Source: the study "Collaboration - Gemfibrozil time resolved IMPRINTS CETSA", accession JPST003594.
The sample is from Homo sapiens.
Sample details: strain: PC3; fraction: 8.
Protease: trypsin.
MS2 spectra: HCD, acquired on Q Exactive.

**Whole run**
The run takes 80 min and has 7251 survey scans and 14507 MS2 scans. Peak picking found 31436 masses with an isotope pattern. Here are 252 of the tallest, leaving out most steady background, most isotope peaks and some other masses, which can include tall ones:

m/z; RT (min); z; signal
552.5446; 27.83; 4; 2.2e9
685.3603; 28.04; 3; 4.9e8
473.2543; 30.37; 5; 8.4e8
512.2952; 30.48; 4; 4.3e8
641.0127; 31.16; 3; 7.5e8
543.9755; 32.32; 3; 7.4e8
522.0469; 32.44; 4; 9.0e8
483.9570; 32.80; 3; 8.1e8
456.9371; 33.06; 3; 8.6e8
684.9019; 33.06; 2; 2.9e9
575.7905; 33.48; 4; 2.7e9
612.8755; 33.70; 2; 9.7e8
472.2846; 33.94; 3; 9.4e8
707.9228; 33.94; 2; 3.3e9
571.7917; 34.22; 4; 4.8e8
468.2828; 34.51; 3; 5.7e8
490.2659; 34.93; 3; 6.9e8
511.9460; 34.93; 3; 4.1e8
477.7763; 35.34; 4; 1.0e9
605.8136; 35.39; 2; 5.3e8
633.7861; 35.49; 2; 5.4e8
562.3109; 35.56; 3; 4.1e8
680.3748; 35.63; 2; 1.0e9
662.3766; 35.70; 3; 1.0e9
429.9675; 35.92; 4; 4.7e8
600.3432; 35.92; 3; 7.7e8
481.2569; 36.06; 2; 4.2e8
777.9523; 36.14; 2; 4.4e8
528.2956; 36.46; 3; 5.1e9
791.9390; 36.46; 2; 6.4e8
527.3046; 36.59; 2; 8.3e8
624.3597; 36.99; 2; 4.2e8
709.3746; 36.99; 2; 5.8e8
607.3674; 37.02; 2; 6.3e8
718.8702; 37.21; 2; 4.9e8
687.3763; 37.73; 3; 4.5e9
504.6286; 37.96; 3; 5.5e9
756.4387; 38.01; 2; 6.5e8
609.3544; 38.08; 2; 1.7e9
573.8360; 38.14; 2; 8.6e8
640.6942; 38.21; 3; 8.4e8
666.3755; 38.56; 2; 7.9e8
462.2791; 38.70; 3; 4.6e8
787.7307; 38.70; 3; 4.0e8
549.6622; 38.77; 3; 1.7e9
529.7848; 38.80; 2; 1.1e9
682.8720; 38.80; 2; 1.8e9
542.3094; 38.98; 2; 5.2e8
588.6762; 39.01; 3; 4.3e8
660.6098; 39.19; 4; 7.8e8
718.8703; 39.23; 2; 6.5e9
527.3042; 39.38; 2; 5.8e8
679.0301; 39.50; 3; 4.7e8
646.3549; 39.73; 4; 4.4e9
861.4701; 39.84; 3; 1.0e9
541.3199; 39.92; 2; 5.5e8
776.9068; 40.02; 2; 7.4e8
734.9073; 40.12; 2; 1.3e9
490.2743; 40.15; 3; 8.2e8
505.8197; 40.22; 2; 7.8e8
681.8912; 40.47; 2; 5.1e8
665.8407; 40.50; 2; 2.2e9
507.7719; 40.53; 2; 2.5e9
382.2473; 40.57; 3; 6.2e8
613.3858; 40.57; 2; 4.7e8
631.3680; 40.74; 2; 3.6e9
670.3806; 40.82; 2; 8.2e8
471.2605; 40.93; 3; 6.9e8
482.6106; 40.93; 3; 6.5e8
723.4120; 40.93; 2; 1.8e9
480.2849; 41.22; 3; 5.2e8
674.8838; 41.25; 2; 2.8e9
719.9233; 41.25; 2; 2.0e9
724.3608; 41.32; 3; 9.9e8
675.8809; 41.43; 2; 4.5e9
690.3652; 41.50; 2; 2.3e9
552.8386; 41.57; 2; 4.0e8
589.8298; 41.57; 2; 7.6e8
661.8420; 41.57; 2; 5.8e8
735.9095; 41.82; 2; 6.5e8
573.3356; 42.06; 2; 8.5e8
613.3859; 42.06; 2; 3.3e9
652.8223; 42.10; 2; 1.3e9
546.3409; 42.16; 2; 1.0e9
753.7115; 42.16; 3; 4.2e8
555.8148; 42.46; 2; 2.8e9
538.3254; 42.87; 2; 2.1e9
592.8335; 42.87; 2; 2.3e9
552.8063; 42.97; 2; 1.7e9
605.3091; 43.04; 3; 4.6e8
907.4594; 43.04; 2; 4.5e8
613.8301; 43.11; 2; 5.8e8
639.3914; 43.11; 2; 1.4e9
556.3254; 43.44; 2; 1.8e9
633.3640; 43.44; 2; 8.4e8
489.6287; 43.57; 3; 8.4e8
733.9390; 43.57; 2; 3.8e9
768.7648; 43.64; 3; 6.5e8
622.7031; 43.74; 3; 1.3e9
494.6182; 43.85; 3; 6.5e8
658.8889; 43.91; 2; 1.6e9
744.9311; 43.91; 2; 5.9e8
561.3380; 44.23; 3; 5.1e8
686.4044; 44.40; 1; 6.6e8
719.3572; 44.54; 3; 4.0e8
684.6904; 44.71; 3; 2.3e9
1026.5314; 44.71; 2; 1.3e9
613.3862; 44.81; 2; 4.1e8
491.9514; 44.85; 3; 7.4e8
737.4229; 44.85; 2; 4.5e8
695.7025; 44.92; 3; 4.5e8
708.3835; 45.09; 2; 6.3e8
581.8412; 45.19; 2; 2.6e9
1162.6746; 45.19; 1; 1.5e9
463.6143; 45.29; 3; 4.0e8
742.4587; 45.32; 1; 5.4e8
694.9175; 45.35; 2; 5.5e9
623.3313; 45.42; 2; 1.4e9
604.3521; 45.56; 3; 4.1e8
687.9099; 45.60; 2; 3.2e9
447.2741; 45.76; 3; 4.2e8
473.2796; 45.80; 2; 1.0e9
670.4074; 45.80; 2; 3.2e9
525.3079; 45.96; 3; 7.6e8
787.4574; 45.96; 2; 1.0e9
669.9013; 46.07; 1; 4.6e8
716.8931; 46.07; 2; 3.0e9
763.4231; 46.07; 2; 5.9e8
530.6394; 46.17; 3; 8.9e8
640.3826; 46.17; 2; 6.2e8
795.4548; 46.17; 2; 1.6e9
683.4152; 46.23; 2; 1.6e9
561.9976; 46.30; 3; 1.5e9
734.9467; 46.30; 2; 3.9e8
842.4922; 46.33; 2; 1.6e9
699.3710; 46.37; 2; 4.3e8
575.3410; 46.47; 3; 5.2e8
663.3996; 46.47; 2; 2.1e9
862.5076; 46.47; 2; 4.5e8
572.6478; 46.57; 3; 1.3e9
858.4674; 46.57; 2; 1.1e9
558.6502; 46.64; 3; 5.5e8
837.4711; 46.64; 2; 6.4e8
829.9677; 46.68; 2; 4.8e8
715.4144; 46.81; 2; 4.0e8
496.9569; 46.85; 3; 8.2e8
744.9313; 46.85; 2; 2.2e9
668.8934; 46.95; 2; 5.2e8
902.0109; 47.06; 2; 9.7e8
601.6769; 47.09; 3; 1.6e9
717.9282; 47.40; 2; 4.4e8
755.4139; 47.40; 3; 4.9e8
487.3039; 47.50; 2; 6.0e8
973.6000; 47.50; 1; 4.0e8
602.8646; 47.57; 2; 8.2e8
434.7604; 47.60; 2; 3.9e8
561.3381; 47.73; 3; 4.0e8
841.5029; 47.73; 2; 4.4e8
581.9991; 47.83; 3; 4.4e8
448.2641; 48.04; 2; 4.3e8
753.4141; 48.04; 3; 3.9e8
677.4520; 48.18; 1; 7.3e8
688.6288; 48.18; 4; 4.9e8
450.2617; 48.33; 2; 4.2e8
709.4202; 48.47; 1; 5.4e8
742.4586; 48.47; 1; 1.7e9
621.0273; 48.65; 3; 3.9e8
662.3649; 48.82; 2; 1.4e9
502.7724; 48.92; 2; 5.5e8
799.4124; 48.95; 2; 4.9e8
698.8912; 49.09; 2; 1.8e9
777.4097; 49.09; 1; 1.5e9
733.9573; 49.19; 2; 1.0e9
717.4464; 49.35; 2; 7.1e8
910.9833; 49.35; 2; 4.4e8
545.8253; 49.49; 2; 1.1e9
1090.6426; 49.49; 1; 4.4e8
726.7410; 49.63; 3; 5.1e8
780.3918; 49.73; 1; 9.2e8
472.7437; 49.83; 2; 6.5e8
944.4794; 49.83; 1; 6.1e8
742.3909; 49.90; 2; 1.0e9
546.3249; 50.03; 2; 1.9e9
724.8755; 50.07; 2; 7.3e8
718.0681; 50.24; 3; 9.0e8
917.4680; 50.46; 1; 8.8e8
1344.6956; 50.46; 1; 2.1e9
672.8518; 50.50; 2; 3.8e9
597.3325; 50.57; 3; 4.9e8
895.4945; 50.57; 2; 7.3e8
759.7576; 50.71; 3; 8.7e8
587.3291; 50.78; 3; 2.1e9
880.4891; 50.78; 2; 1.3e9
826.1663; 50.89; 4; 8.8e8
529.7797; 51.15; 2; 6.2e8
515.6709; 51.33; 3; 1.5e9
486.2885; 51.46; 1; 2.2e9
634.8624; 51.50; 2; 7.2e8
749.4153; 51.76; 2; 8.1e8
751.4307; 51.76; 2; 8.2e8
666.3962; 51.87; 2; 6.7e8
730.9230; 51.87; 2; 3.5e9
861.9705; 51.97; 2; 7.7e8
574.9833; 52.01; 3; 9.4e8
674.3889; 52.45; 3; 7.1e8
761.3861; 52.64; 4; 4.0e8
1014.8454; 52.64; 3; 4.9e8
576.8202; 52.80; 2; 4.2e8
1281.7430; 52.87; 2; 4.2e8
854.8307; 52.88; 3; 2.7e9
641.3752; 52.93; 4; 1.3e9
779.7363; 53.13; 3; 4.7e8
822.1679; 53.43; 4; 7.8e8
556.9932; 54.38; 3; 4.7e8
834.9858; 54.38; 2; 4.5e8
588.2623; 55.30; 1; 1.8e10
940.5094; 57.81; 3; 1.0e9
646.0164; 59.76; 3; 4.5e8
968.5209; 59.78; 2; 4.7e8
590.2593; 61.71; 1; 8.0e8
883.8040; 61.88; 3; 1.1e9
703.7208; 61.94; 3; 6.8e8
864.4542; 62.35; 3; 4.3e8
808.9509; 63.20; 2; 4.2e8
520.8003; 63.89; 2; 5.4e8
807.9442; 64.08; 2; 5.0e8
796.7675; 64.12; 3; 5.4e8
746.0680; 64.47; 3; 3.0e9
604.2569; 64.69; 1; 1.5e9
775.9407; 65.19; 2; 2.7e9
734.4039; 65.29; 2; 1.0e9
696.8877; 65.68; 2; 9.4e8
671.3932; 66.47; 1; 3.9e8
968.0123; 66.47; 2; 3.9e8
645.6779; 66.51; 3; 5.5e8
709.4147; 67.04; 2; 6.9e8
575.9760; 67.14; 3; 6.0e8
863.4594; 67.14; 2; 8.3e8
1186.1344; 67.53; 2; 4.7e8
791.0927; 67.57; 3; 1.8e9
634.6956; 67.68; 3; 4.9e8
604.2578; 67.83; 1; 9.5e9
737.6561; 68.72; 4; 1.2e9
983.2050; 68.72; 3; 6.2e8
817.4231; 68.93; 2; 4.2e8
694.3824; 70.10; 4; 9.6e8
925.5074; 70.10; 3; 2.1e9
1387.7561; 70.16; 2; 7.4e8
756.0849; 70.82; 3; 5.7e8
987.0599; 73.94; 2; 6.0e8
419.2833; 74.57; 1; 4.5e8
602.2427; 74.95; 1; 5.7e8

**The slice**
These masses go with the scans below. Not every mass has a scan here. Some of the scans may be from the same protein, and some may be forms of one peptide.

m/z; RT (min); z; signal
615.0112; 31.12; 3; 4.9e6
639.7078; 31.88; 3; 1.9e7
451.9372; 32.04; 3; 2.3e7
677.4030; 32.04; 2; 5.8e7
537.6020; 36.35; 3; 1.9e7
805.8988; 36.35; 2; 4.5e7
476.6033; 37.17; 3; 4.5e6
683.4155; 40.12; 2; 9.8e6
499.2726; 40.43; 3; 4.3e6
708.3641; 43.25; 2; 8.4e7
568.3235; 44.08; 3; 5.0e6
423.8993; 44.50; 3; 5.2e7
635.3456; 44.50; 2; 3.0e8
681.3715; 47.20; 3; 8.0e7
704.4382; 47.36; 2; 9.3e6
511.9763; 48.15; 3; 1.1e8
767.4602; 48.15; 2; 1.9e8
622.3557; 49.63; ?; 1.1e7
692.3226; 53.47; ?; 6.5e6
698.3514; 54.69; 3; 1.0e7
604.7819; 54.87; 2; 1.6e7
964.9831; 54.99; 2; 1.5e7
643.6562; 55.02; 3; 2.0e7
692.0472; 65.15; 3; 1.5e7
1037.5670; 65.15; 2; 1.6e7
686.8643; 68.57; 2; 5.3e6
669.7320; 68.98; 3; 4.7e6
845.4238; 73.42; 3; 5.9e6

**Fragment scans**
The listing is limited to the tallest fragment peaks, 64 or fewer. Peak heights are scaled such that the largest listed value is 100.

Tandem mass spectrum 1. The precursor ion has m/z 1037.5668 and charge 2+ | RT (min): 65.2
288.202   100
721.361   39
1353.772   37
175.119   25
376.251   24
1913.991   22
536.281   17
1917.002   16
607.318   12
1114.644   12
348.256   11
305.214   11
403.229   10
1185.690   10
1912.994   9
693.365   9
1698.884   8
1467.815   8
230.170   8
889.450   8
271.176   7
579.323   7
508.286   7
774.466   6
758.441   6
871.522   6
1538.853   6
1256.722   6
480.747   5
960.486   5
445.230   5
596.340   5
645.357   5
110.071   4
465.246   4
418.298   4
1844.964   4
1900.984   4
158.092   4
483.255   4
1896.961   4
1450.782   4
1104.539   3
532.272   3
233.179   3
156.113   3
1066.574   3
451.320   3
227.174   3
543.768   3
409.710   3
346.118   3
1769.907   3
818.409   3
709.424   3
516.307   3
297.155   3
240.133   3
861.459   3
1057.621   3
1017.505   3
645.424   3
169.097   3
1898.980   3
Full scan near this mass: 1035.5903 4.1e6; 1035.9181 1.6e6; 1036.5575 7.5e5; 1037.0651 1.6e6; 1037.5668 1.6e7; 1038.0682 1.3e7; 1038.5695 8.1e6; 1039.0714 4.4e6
Fragment assignments:
ion	m/z
y1	175.119
y2	288.202
y3	403.229
y4	532.272
y5	645.357
y6	758.441
y7	871.522
y9	1057.621
y10	1114.644
y11	1185.690
y12	1256.722
y13	1353.772
y14	1467.815
y15	1538.853
y16	1698.884
b1	376.251
b2	536.281
b3	607.318
b4	721.361
b5	818.409
b6	889.450
b7	960.486
b8	1017.505
b9	1104.539
y1-17	158.092
y2-17	271.176
y14-17	1450.782
b15-17	1769.907
a1	348.256
a2	508.286
a3	579.323
a4	693.365
a6	861.459
internal-PA	169.097
internal-IL	227.174
internal-PAA	240.133
internal-PAAG	297.155
internal-C[+57.0215]AN	346.118
internal-PAAGSV	483.255
intact tag	305.214
Putative peptide: [+304.2071]-AC[+57.0215]ANPAAGSVILLEN[+0.9840]LR, probability 0.99

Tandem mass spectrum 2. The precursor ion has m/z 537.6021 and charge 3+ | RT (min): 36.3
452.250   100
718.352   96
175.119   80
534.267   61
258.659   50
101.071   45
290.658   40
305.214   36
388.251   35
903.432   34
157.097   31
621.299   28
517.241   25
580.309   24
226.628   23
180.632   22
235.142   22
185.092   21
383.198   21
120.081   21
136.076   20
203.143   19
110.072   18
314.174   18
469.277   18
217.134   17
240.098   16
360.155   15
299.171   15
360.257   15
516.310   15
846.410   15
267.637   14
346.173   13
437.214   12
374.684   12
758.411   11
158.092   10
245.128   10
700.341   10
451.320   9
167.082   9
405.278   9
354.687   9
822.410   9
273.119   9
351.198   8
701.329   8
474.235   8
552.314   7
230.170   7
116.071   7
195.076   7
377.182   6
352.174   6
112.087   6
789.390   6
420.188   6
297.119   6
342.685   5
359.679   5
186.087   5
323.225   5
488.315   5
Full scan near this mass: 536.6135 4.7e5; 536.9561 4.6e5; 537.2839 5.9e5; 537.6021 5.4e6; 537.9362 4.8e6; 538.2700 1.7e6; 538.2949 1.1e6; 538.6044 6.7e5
Fragment assignments:
ion	m/z
y1	175.119
y3	437.214
y4	534.267
y4^2	267.637
y5	621.299
y6	718.352
y6^2	359.679
y7	789.390
y8	846.410
y9	903.432
b1	452.250
b2	580.309
b5	822.410
y1-17	158.092
y2-17	273.119
y3-17	420.188
y4-17	517.241
y6-18	700.341
y6-17	701.329
b2-64	516.310
b5-64	758.411
a2	552.314
internal-PS-28	157.097
internal-PS-18	167.082
internal-PS	185.092
internal-QG	186.087
internal-PF-28	217.134
internal-PF	245.128
internal-PFD	360.155
Imm-Q	101.071
Imm-R-17	112.087
Imm-F	120.081
intact tag	305.214
Putative peptide: [+304.2071]-M[+15.9949]QQGGAPSPFDR, probability 0.99

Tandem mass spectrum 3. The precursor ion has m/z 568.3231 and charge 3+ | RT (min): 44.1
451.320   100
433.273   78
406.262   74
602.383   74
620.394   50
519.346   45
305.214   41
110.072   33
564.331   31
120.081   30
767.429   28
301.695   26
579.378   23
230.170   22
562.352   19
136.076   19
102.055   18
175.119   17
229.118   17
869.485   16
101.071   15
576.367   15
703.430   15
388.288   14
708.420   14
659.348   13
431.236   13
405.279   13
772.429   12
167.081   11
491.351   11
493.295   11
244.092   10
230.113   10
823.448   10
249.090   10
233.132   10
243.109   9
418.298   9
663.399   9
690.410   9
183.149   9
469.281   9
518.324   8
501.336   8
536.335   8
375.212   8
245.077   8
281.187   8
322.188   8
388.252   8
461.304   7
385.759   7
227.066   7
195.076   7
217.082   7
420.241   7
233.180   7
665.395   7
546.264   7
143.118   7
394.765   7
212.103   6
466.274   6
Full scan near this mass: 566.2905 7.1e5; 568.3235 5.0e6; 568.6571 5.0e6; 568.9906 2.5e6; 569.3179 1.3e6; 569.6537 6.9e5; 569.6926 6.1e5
Fragment assignments:
ion	m/z
y1	451.320
y2	579.378
y3	708.420
y4	823.448
b1	406.262
b2	519.346
b3	620.394
b4	767.429
y2-17	562.352
y3-18	690.410
b2-18	501.336
b3-18	602.383
b4-64	703.430
a2	491.351
Imm-Q	101.071
Imm-E	102.055
intact tag	305.214
Putative peptide: [+304.2071]-TITM[+15.9949]LDEQK[+304.2071], probability 0.99

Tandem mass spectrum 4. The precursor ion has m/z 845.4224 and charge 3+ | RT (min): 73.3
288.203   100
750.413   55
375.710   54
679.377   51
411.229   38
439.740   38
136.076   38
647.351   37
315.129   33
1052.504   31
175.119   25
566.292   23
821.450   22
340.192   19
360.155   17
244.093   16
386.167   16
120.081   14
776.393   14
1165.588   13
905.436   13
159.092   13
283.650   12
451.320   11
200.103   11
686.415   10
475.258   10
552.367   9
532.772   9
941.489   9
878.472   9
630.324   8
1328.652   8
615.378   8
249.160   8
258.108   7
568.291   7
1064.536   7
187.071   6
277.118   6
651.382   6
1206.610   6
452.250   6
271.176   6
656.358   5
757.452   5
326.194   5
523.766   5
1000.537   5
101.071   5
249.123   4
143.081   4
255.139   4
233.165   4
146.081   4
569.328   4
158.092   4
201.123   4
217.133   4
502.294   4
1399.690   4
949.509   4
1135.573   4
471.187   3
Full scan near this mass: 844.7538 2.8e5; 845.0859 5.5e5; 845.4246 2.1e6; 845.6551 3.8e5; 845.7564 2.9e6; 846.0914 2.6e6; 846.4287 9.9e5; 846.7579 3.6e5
Fragment assignments:
ion	m/z
y1	175.119
y2	288.203
y5	647.351
y6	776.393
y7	905.436
y8	1052.504
y9	1165.588
y10	1328.652
y11	1399.690
b1	452.250
b3	566.292
b4	679.377
b5	750.413
b6	821.450
b7	878.472
b8	949.509
b9	1064.536
b10	1135.573
b11	1206.610
y1-17	158.092
y2-17	271.176
y5-17	630.324
b3-64	502.294
b4-64	615.378
b5-64	686.415
b6-64	757.452
b9-64	1000.537
a4	651.382
internal-AA	143.081
internal-AD	187.071
internal-AAG	200.103
internal-GAD	244.093
internal-FE-28	249.123
internal-ADA	258.108
internal-FE	277.118
internal-AGAD	315.129
internal-PFD	360.155
Imm-F	120.081
Imm-Y	136.076
Putative peptide: [+304.2071]-M[+15.9949]GGLAAGADAAYIFEEPFDIR, probability 0.99

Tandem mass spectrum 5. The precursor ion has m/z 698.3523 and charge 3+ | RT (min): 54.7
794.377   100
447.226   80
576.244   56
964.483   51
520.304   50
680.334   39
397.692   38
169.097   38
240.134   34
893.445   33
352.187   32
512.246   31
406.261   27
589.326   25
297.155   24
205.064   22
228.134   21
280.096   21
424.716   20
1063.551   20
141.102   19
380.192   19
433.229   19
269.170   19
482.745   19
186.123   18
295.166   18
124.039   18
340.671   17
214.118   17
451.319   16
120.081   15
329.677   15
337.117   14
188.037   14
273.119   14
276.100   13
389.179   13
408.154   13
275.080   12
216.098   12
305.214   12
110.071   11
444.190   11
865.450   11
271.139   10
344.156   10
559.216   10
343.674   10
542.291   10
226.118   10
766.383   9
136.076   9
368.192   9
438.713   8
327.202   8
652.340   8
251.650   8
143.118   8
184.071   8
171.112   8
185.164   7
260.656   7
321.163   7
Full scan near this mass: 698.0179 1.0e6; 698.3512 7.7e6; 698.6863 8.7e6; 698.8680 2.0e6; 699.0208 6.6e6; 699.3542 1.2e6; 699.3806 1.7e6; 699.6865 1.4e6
Fragment assignments:
ion	m/z
y2	280.096
y3	337.117
y4	408.154
y6	576.244
b1	406.261
b2	520.304
b3	680.334
b4	794.377
b5	893.445
b6	964.483
b7	1063.551
y2-64	216.098
y3-64	273.119
y4-64	344.156
y6-64	512.246
y6-17	559.216
a3	652.340
a4	766.383
a5	865.450
internal-GAP	226.118
internal-VGA	228.134
internal-APA	240.134
internal-NVG	271.139
internal-AGM[+15.9949]	276.100
internal-GAPA	297.155
internal-VIN	327.202
internal-PAAGM[+15.9949]	444.190
intact tag	305.214
Putative peptide: [+304.2071]-TNC[+57.0215]NVAVINVGAPAAGM[+15.9949]N, probability 0.99

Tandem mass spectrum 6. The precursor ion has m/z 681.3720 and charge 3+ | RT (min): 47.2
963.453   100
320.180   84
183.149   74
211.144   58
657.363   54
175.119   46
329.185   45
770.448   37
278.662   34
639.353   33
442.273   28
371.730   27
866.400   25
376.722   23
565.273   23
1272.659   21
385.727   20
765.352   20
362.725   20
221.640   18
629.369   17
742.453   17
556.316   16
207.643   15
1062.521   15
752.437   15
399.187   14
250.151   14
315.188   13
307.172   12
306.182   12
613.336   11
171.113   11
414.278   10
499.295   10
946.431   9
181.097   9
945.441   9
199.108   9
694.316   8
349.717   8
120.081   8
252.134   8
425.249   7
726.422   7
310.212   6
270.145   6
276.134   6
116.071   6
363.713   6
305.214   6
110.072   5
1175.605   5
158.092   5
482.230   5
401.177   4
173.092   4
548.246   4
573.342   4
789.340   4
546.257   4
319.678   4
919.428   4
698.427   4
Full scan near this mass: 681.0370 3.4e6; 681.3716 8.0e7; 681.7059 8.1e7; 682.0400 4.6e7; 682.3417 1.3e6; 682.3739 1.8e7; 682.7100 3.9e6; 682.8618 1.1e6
Fragment assignments:
ion	m/z
y1	175.119
y4	565.273
y5	694.316
y6	765.352
y7	866.400
y8	963.453
y8^2	482.230
y9	1062.521
y10	1175.605
y11	1272.659
b1	442.273
b1^2	221.640
b2	499.295
b2^2	250.151
b3	556.316
b3^2	278.662
b4	657.363
b4^2	329.185
b5	770.448
b5^2	385.727
y1-17	158.092
y3-17	401.177
y4-17	548.246
y8-18	945.441
y8-17	946.431
b4-18	639.353
b4-18^2	320.180
b5-18	752.437
b5-18^2	376.722
b6-18^2	425.249
a1	414.278
a4	629.369
a5	742.453
internal-PT-28	171.113
internal-TA	173.092
internal-PT-18	181.097
internal-IP-28	183.149
internal-PT	199.108
internal-IP	211.144
internal-PTA-18	252.134
internal-PTA	270.145
internal-FQ	276.134
internal-PIV	310.212
internal-PTAE	399.187
internal-PTAEF	546.257
Imm-H	110.072
Imm-F	120.081
intact tag	305.214
Putative peptide: [+304.2071]-HGGTIPIVPTAEFQDR, probability 0.99

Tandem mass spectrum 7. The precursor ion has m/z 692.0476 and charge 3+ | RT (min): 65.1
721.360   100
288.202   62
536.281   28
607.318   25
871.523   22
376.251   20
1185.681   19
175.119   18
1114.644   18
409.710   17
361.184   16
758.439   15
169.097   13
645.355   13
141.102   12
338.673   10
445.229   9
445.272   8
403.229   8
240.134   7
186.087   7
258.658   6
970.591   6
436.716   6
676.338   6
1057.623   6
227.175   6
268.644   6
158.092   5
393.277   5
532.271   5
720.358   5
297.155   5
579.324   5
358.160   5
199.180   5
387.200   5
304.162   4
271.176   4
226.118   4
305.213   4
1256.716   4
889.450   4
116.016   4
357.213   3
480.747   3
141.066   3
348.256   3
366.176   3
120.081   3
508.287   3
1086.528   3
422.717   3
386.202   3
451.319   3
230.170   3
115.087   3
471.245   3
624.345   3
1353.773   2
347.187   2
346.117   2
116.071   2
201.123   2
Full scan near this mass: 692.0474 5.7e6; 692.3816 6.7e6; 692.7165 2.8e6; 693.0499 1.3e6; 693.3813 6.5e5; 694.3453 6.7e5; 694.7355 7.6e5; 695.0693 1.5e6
Same neutral mass as scan 1, in a different charge state and at about the same time. Recurring here: scan 1's y5, y6, y7, y9, y10, y11, y12 and y13.
Fragment assignments:
ion	m/z
y1	175.119
y2	288.202
y3	403.229
y4	532.271
y5	645.355
y6	758.439
y7	871.523
y8	970.591
y9	1057.623
y10	1114.644
y11	1185.681
y12	1256.716
y13	1353.773
b1	376.251
b2	536.281
b3	607.318
b4	721.360
b6	889.450
y1-17	158.092
y2-17	271.176
y3-17	386.202
b9-18	1086.528
a1	348.256
a2	508.287
a3	579.324
internal-PA-28	141.102
internal-PA	169.097
internal-AN	186.087
internal-IL-28	199.180
internal-IL	227.175
internal-PAA	240.134
internal-PAAG	297.155
internal-C[+57.0215]AN	346.117
internal-GSVI	357.213
internal-LEN[+0.9840]	358.160
internal-LLEN[+0.9840]	471.245
intact tag	305.213
Putative peptide: [+304.2071]-AC[+57.0215]ANPAAGSVILLEN[+0.9840]LR, probability 0.99

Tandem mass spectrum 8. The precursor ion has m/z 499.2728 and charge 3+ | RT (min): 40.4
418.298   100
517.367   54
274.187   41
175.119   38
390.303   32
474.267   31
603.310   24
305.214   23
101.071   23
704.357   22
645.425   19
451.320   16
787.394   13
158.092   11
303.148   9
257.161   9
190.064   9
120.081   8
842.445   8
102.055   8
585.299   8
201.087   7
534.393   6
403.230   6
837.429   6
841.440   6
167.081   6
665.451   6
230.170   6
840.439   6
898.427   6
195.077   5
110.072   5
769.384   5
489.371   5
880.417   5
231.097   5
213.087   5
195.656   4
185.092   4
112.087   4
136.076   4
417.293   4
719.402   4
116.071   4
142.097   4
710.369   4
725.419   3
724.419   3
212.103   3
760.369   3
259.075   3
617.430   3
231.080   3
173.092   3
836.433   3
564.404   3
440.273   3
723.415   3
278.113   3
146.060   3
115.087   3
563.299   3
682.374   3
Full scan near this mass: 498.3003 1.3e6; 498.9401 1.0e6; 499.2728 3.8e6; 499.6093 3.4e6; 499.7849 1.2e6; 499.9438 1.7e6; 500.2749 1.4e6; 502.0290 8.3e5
Fragment assignments:
ion	m/z
y1	175.119
y2	274.187
y3	403.230
y4	474.267
y5	603.310
y6	704.357
b1	418.298
b2	517.367
b3	645.425
y1-17	158.092
y2-17	257.161
y5-18	585.299
y7-64	787.394
a1	390.303
a2	489.371
a3	617.430
internal-EA-28	173.092
internal-EA	201.087
internal-TE-18	213.087
internal-TE	231.097
Imm-Q	101.071
Imm-E	102.055
Imm-R-17	112.087
intact tag	305.214
Putative peptide: [+304.2071]-IVQM[+15.9949]TEAEVR, probability 0.99

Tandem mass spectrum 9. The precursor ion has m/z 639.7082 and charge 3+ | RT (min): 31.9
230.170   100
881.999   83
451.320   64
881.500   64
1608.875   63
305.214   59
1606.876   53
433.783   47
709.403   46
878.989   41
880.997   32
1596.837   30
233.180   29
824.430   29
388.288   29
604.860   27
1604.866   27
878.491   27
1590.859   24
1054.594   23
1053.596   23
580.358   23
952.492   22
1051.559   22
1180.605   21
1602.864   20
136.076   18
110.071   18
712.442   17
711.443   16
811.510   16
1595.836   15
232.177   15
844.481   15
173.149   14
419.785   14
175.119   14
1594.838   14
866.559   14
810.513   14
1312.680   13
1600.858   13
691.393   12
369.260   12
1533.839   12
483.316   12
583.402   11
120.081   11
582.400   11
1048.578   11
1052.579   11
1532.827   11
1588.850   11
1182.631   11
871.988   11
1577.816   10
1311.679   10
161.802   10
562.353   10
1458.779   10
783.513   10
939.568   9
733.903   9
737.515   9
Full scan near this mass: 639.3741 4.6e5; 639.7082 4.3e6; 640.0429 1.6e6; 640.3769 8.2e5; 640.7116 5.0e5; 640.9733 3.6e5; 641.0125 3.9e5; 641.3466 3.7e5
Fragment assignments:
ion	m/z
y1	451.320
y2	580.358
y3	709.403
y4	824.430
y5	952.492
y6	1051.559
y7	1180.605
b1	737.515
b1^2	369.260
b2	866.559
b2^2	433.783
b3^2	483.316
b5^2	604.860
b7^2	733.903
y2-18	562.353
y3-18	691.393
intact tag	305.214
Putative peptide: [+304.2071]-K[+304.2071]EVQDEEK[+304.2071], probability 0.99

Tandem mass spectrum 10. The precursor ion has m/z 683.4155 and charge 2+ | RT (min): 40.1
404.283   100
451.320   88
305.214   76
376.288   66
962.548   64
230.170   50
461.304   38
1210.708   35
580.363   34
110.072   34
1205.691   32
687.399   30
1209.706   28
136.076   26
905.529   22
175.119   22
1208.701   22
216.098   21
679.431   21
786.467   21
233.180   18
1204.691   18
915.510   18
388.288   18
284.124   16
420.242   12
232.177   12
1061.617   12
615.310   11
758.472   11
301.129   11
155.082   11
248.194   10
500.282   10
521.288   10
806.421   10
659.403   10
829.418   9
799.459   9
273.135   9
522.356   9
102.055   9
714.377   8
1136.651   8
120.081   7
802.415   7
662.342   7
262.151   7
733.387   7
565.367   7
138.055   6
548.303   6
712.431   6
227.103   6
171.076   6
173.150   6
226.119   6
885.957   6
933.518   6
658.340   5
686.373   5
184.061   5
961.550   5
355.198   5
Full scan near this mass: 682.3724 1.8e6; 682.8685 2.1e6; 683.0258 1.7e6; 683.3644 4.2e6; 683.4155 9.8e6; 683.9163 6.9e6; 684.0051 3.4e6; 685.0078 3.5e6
Fragment assignments:
ion	m/z
y1	451.320
y2	580.363
y3	679.431
y5	905.529
y6	962.548
b1	404.283
b2	461.304
b4	687.399
b5	786.467
b6	915.510
a1	376.288
a4	659.403
a5	758.472
internal-GP	155.082
internal-PE	227.103
internal-GPE	284.124
Imm-E	102.055
intact tag	305.214
Putative peptide: [+304.2071]-VGPEVEK[+304.2071], probability 0.95

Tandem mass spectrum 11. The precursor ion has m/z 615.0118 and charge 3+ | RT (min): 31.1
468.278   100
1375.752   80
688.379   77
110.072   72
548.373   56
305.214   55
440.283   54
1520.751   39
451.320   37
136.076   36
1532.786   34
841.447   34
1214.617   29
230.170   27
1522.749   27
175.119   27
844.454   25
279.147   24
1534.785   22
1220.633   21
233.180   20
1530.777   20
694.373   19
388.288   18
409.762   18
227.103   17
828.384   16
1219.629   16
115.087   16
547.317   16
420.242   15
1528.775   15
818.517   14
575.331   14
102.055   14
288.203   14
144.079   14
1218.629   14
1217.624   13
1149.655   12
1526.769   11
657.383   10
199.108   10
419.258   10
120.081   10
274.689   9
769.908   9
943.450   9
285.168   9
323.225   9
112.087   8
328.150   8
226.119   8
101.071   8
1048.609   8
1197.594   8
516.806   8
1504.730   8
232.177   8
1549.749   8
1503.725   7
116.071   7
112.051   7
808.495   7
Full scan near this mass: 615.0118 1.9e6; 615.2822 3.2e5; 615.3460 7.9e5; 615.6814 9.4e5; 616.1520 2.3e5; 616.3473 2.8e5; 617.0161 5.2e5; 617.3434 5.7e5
Fragment assignments:
ion	m/z
y1	451.320
y2	548.373
y2^2	274.689
y5	818.517
y5^2	409.762
y7	1048.609
y8	1149.655
y8^2	575.331
y10	1375.752
y10^2	688.379
b1	468.278
b3	694.373
b2-18	547.317
a1	440.283
internal-PET	328.150
Imm-E	102.055
Imm-R-17	112.087
Imm-Y	136.076
intact tag	305.214
Putative peptide: [+304.2071]-YPETTEGGRPK[+304.2071], probability 0.99

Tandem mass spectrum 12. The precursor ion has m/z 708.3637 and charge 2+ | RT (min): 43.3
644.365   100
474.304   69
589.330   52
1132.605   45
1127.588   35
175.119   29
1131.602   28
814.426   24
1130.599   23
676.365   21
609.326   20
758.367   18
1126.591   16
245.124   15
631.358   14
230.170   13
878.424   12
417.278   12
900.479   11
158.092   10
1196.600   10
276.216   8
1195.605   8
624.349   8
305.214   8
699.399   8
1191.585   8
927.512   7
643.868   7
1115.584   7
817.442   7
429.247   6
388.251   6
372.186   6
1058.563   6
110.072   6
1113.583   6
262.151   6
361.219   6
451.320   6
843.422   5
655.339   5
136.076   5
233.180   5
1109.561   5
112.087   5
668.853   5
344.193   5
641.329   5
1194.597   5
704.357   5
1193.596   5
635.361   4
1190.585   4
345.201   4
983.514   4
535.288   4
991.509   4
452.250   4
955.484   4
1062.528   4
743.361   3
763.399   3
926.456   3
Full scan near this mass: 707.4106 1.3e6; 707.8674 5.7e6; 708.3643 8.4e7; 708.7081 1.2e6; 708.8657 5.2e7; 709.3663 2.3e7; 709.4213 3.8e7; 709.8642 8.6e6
Fragment assignments:
ion	m/z
y1	175.119
y2	262.151
y3	361.219
y4	474.304
y5	589.330
y6	704.357
y7	817.442
b1	452.250
y1-17	158.092
y2-17	245.124
y3-17	344.193
y8-64	900.479
b2-64	535.288
b4-64	763.399
b5-64	878.424
b6-64	991.509
prec-64^2	676.365
Imm-R-17	112.087
intact tag	305.214
Putative peptide: [+304.2071]-M[+15.9949]M[+15.9949]LDDIVSR, probability 0.99

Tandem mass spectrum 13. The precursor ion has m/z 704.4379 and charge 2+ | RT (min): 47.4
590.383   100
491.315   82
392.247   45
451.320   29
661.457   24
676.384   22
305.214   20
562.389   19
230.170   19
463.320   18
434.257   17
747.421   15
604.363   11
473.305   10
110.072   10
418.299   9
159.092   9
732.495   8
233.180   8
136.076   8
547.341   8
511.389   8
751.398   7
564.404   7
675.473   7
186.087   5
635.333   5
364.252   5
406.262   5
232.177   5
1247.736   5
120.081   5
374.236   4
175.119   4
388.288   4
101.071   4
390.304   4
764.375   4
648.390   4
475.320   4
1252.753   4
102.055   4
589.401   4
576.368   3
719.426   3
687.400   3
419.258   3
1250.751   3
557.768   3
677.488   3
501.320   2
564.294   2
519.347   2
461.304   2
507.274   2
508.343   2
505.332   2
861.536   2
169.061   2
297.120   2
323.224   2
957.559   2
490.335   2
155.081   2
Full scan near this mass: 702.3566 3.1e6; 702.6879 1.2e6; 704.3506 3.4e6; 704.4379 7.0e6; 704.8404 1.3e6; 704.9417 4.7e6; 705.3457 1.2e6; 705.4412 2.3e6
Fragment assignments:
ion	m/z
y1	451.320
y2	564.404
y3	661.457
y4	732.495
y5	861.536
b1	434.257
b2	547.341
b3	676.384
b4	747.421
b6	957.559
a1	406.262
a2	519.347
a3	648.390
a4	719.426
Imm-E	102.055
intact tag	305.214
Putative peptide: [+304.2071]-ELEAPLK[+304.2071], probability 0.99

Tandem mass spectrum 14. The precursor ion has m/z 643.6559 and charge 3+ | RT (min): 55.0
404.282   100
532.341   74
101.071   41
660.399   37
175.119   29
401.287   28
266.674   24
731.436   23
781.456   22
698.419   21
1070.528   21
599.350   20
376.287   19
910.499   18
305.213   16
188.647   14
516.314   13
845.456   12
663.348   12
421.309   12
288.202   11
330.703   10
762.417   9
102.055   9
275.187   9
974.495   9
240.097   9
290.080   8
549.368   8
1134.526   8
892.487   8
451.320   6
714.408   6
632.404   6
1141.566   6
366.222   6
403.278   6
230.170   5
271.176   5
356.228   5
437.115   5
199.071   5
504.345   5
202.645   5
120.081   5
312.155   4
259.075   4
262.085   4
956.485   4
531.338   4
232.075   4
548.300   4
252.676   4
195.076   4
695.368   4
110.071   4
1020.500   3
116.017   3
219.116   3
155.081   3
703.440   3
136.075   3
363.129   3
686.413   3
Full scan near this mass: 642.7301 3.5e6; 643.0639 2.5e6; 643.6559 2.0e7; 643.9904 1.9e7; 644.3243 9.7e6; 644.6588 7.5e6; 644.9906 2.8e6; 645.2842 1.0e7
Fragment assignments:
ion	m/z
y1	175.119
y2	288.202
y3	401.287
y4	516.314
y5	663.348
y6	762.417
b1	404.282
b2	532.341
b3	660.399
b4	731.436
b6	1020.500
y2-17	271.176
y5-64	599.350
y6-64	698.419
y7-64	845.456
y8-64	974.495
y9-64	1134.526
b4-17	714.408
a1	376.287
a2	504.345
a3	632.404
a4	703.440
internal-AC[+57.0215]	232.075
internal-C[+57.0215]E-28	262.085
internal-C[+57.0215]E	290.080
internal-C[+57.0215]EM[+15.9949]	437.115
Imm-Q	101.071
Imm-E	102.055
intact tag	305.213
Putative peptide: [+304.2071]-VQQAC[+57.0215]EM[+15.9949]VM[+15.9949]DILR, probability 0.99

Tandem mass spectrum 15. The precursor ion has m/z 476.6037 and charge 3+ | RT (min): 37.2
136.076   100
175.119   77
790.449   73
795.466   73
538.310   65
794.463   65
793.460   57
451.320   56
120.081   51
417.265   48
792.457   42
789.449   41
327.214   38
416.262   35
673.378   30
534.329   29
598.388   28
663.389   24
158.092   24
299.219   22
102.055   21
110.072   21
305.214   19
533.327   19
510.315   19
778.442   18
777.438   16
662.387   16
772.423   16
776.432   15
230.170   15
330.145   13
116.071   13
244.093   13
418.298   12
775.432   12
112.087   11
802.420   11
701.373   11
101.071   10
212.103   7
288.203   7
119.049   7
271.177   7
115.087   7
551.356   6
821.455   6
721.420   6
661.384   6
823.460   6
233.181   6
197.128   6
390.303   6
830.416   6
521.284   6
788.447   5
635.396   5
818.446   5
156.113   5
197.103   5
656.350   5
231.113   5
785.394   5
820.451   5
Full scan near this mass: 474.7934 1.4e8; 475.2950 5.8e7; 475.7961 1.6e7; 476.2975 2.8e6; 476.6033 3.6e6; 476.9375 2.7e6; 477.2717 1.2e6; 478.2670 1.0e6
Fragment assignments:
ion	m/z
y1	451.320
y2	598.388
b3	327.214
b5	538.310
b6	701.373
b7	830.416
b2-17	197.103
b5-17	521.284
a3	299.219
a5	510.315
a6	673.378
a7	802.420
Imm-E	102.055
Imm-R-17	112.087
Imm-F	120.081
Imm-Y	136.076
intact tag	305.214
Putative peptide: RGIPNYEFK[+304.2071], probability 0.99

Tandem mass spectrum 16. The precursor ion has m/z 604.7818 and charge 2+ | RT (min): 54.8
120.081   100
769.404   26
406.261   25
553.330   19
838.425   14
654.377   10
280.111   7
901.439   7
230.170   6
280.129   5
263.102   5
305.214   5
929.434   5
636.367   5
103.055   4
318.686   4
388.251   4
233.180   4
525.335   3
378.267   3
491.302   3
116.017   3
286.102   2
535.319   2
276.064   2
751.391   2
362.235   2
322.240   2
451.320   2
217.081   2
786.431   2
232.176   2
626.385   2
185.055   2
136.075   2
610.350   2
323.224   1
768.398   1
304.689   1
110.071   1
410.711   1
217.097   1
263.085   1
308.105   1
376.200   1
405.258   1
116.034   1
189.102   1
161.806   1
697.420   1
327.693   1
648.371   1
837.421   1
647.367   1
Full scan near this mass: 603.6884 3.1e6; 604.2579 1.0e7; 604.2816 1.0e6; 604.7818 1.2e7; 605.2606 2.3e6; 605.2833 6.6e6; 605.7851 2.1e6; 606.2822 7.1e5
Fragment assignments:
ion	m/z
y2	280.129
b1	406.261
b2	553.330
b3	654.377
b4	769.404
b5	929.434
y1-17	116.034
y2-17	263.102
b2-18	535.319
b3-18	636.367
b4-18	751.391
a1	378.267
a2	525.335
a3	626.385
a5	901.439
internal-TD	217.081
internal-DC[+57.0215]	276.064
internal-C[+57.0215]F-28	280.111
internal-C[+57.0215]F	308.105
Imm-F	120.081
intact tag	305.214
Putative peptide: [+304.2071]-TFTDC[+57.0215]FN, probability 0.95

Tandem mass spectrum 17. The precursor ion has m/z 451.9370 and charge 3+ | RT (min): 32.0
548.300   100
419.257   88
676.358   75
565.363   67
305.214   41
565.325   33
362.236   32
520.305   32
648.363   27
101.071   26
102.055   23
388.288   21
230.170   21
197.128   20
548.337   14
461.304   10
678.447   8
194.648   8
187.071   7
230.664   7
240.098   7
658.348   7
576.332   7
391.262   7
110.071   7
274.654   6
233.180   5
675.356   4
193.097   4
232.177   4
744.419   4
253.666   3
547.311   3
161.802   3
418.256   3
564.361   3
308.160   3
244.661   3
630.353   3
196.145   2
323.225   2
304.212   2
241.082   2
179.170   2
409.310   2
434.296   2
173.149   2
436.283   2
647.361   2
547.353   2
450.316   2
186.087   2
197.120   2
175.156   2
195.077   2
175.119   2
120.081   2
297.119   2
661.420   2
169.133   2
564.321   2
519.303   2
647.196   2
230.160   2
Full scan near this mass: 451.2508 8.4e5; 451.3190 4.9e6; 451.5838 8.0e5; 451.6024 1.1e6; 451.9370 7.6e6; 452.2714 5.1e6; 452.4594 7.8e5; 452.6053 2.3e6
Fragment assignments:
ion	m/z
y2	565.363
y3	678.447
b1	362.236
b2	419.257
b3	548.300
b4	676.358
y1-17	434.296
y2-18	547.353
y2-17	548.337
y3-17	661.420
b4-18	658.348
a2	391.262
a3	520.305
a4	648.363
internal-GE	187.071
Imm-Q	101.071
Imm-E	102.055
intact tag	305.214
Putative peptide: [+304.2071]-GGEQINK[+304.2071], probability 0.95

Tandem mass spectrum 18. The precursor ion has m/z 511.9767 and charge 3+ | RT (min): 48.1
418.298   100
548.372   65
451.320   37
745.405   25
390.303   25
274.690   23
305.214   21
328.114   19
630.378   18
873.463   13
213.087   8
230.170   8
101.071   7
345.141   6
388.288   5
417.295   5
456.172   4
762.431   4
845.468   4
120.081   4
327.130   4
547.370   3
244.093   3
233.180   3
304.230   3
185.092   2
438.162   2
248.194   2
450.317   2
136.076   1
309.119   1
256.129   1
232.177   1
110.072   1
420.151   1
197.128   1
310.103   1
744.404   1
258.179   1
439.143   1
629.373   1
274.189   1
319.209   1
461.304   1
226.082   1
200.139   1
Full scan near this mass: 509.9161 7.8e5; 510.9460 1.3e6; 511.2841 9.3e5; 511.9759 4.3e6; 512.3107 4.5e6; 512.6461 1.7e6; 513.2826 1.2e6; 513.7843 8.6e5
Fragment assignments:
ion	m/z
y1	451.320
y2	548.372
y2^2	274.690
b1	418.298
b3	630.378
b4	745.405
b5	873.463
a1	390.303
a5	845.468
internal-PD-28	185.092
internal-PD	213.087
internal-DQ	244.093
internal-PDD	328.114
internal-PDDQ	456.172
Imm-Q	101.071
intact tag	305.214
Putative peptide: [+304.2071]-LPDDQIPK[+304.2071], probability 0.99

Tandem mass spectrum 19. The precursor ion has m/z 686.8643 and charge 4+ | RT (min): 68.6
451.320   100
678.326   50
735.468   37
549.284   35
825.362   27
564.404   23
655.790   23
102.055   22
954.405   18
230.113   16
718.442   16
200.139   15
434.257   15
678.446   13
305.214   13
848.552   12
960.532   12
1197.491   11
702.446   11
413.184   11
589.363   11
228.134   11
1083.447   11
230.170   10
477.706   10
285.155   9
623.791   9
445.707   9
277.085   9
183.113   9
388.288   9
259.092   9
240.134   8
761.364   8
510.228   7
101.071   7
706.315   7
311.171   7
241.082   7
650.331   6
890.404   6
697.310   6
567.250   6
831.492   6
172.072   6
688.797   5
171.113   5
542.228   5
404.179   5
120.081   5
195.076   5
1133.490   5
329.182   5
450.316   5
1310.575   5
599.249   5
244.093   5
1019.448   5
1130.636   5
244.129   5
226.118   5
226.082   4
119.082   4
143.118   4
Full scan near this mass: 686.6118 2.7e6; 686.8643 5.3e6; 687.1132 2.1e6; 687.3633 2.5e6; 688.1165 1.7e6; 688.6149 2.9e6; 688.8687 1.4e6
Fragment assignments:
ion	m/z
y1	451.320
y2	564.404
y3	678.446
y4	735.468
y5	848.552
b1	434.257
b2	549.284
b3	678.326
b4	825.362
b5	954.405
b6	1083.447
b7	1197.491
b8	1310.575
y4-17	718.442
b4-64	761.364
b5-64	890.404
b6-64	1019.448
b7-64	1133.490
a3	650.331
internal-LG-28	143.118
internal-LG	171.113
internal-GN	172.072
internal-NL-28	200.139
internal-EN-18	226.082
internal-VGS-18	226.118
internal-NL	228.134
internal-TQ	230.113
internal-EE-18	241.082
internal-EN	244.093
internal-VGS	244.129
internal-EE	259.092
internal-EM[+15.9949]	277.085
internal-QVG	285.155
internal-NLT-18	311.171
internal-NLT	329.182
Imm-Q	101.071
Imm-E	102.055
intact tag	305.214
Putative peptide: [+304.2071]-EDEM[+15.9949]EENLTQVGSILGNLK[+304.2071] at M+1, probability 0.99

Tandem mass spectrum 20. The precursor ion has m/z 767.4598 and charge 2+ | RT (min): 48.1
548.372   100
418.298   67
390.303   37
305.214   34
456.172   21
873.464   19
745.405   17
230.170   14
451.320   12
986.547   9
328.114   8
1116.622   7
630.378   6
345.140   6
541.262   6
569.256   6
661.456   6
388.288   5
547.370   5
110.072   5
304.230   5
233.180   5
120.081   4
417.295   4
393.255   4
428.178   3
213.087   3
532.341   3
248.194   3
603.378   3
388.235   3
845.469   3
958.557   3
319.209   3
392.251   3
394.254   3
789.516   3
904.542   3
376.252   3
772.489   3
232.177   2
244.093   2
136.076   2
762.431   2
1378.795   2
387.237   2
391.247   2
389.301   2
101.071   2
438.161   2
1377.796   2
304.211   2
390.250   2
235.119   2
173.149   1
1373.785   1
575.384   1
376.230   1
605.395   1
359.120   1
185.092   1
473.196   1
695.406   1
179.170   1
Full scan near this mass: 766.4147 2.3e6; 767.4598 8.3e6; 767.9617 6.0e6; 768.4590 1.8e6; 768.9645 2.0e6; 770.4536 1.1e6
The same neutral mass as scan 18, in a different charge state and at about the same time. The peaks in common include scan 18's b1, b3, b4, b5, y1 and y2.
Fragment assignments:
ion	m/z
y1	451.320
y2	548.372
y3	661.456
y4	789.516
y5	904.542
y7	1116.622
b1	418.298
b3	630.378
b4	745.405
b5	873.464
b6	986.547
y4-17	772.489
a1	390.303
a5	845.469
a6	958.557
internal-PD-28	185.092
internal-PD	213.087
internal-DQ	244.093
internal-PDD	328.114
internal-DDQ	359.120
internal-PDDQ	456.172
internal-PDDQI	569.256
Imm-Q	101.071
intact tag	305.214
Putative peptide: [+304.2071]-LPDDQIPK[+304.2071], probability 0.99

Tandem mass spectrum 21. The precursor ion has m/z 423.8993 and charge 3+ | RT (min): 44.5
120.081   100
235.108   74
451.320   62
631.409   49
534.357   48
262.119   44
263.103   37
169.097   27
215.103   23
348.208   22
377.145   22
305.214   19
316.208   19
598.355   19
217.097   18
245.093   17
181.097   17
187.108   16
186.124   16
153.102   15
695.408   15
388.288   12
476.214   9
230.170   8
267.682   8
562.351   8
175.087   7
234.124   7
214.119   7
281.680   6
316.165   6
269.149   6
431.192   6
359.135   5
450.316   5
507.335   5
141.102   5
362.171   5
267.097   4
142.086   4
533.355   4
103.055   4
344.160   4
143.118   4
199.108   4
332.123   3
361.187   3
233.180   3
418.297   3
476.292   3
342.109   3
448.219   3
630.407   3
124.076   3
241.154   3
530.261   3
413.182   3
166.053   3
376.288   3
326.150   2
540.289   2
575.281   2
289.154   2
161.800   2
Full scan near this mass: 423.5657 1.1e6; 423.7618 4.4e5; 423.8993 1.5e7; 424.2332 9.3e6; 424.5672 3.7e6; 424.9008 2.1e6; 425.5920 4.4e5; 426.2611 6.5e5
Fragment assignments:
ion	m/z
y1	451.320
y2	598.355
y3	695.408
y3^2	348.208
b2	215.103
b3	362.171
b4	476.214
b5	575.281
y2-64	534.357
y3-64	631.409
y3-64^2	316.208
b3-18	344.160
a2	187.108
a4	448.219
internal-FNV	361.187
internal-DFN	377.145
Imm-F	120.081
intact tag	305.214
Putative peptide: VDFNVPM[+15.9949]K[+304.2071], probability 0.99

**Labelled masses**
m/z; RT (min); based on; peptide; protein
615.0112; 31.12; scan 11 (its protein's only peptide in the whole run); [+304.2071]-YPETTEGGRPK[+304.2071]; POLR2A (rests on one peptide)
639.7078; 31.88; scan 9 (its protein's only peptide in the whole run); [+304.2071]-K[+304.2071]EVQDEEK[+304.2071]; NQO1 (rests on one peptide)
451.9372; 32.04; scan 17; [+304.2071]-GGEQINK[+304.2071]; KHSRP
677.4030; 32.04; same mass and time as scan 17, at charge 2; [+304.2071]-GGEQINK[+304.2071]; KHSRP
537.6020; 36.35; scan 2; [+304.2071]-M[+15.9949]QQGGAPSPFDR; PFKP
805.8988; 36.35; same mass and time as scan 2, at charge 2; [+304.2071]-M[+15.9949]QQGGAPSPFDR; PFKP
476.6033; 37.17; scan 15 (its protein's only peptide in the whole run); RGIPNYEFK[+304.2071]; UFD1 (rests on one peptide)
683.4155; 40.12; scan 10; [+304.2071]-VGPEVEK[+304.2071]; PGK1
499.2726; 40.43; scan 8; [+304.2071]-IVQM[+15.9949]TEAEVR; PPP1CB
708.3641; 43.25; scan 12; [+304.2071]-M[+15.9949]M[+15.9949]LDDIVSR; KHSRP
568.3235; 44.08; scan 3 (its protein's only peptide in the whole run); [+304.2071]-TITM[+15.9949]LDEQK[+304.2071]; SNAP23 (rests on one peptide)
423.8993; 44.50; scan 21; VDFNVPM[+15.9949]K[+304.2071]; PGK1 (or a close relative)
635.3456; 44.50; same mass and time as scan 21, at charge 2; VDFNVPM[+15.9949]K[+304.2071]; PGK1 (or a close relative)
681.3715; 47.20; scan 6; [+304.2071]-HGGTIPIVPTAEFQDR; GLUD1
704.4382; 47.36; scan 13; [+304.2071]-ELEAPLK[+304.2071]; PPP1CB (or a close relative)
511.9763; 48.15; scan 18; [+304.2071]-LPDDQIPK[+304.2071]; PFKP
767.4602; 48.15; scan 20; [+304.2071]-LPDDQIPK[+304.2071]; PFKP
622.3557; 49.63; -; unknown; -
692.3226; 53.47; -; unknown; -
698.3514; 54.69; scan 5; [+304.2071]-TNC[+57.0215]NVAVINVGAPAAGM[+15.9949]N; PFKP
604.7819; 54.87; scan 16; [+304.2071]-TFTDC[+57.0215]FN; PPP1CB (or a close relative)
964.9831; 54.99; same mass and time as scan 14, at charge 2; [+304.2071]-VQQAC[+57.0215]EM[+15.9949]VM[+15.9949]DILR; KHSRP
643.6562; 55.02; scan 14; [+304.2071]-VQQAC[+57.0215]EM[+15.9949]VM[+15.9949]DILR; KHSRP
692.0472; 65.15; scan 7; [+304.2071]-AC[+57.0215]ANPAAGSVILLEN[+0.9840]LR; PGK1
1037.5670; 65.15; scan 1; [+304.2071]-AC[+57.0215]ANPAAGSVILLEN[+0.9840]LR; PGK1
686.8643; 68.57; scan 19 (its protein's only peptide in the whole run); [+304.2071]-EDEM[+15.9949]EENLTQVGSILGNLK[+304.2071] at M+1; SNAP23 (rests on one peptide)
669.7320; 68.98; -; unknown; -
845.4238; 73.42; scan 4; [+304.2071]-M[+15.9949]GGLAAGADAAYIFEEPFDIR; PFKP

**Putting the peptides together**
- Scans 1, 7, 10 and 21: 3 peptides of Phosphoglycerate kinase 1 (PGK1, P00558). These scans cover residues 23-30 and 100-123 of its 417 residues. 1 of the peptides could also come from a close relative.
- Scans 2, 4, 5, 18 and 20: 4 peptides of ATP-dependent 6-phosphofructokinase, platelet type (PFKP, Q01813). These scans cover residues 401-426, 593-613 and 672-683 of its 784 residues.
- Scans 3 and 19: 2 peptides of Synaptosomal-associated protein 23 (SNAP23, O00161). These scans cover residues 41-49 and 149-167 of its 211 residues.
- Scans 8, 13 and 16: 3 peptides of Serine/threonine-protein phosphatase PP1-beta catalytic subunit (PPP1CB, P62140). These scans cover residues 26-35, 53-59 and 150-156 of its 327 residues. 2 of the peptides could also come from a close relative.
- Scans 12, 14 and 17: 3 peptides of Far upstream element-binding protein 2 (KHSRP, Q92945). These scans cover residues 163-169, 206-214 and 292-304 of its 711 residues.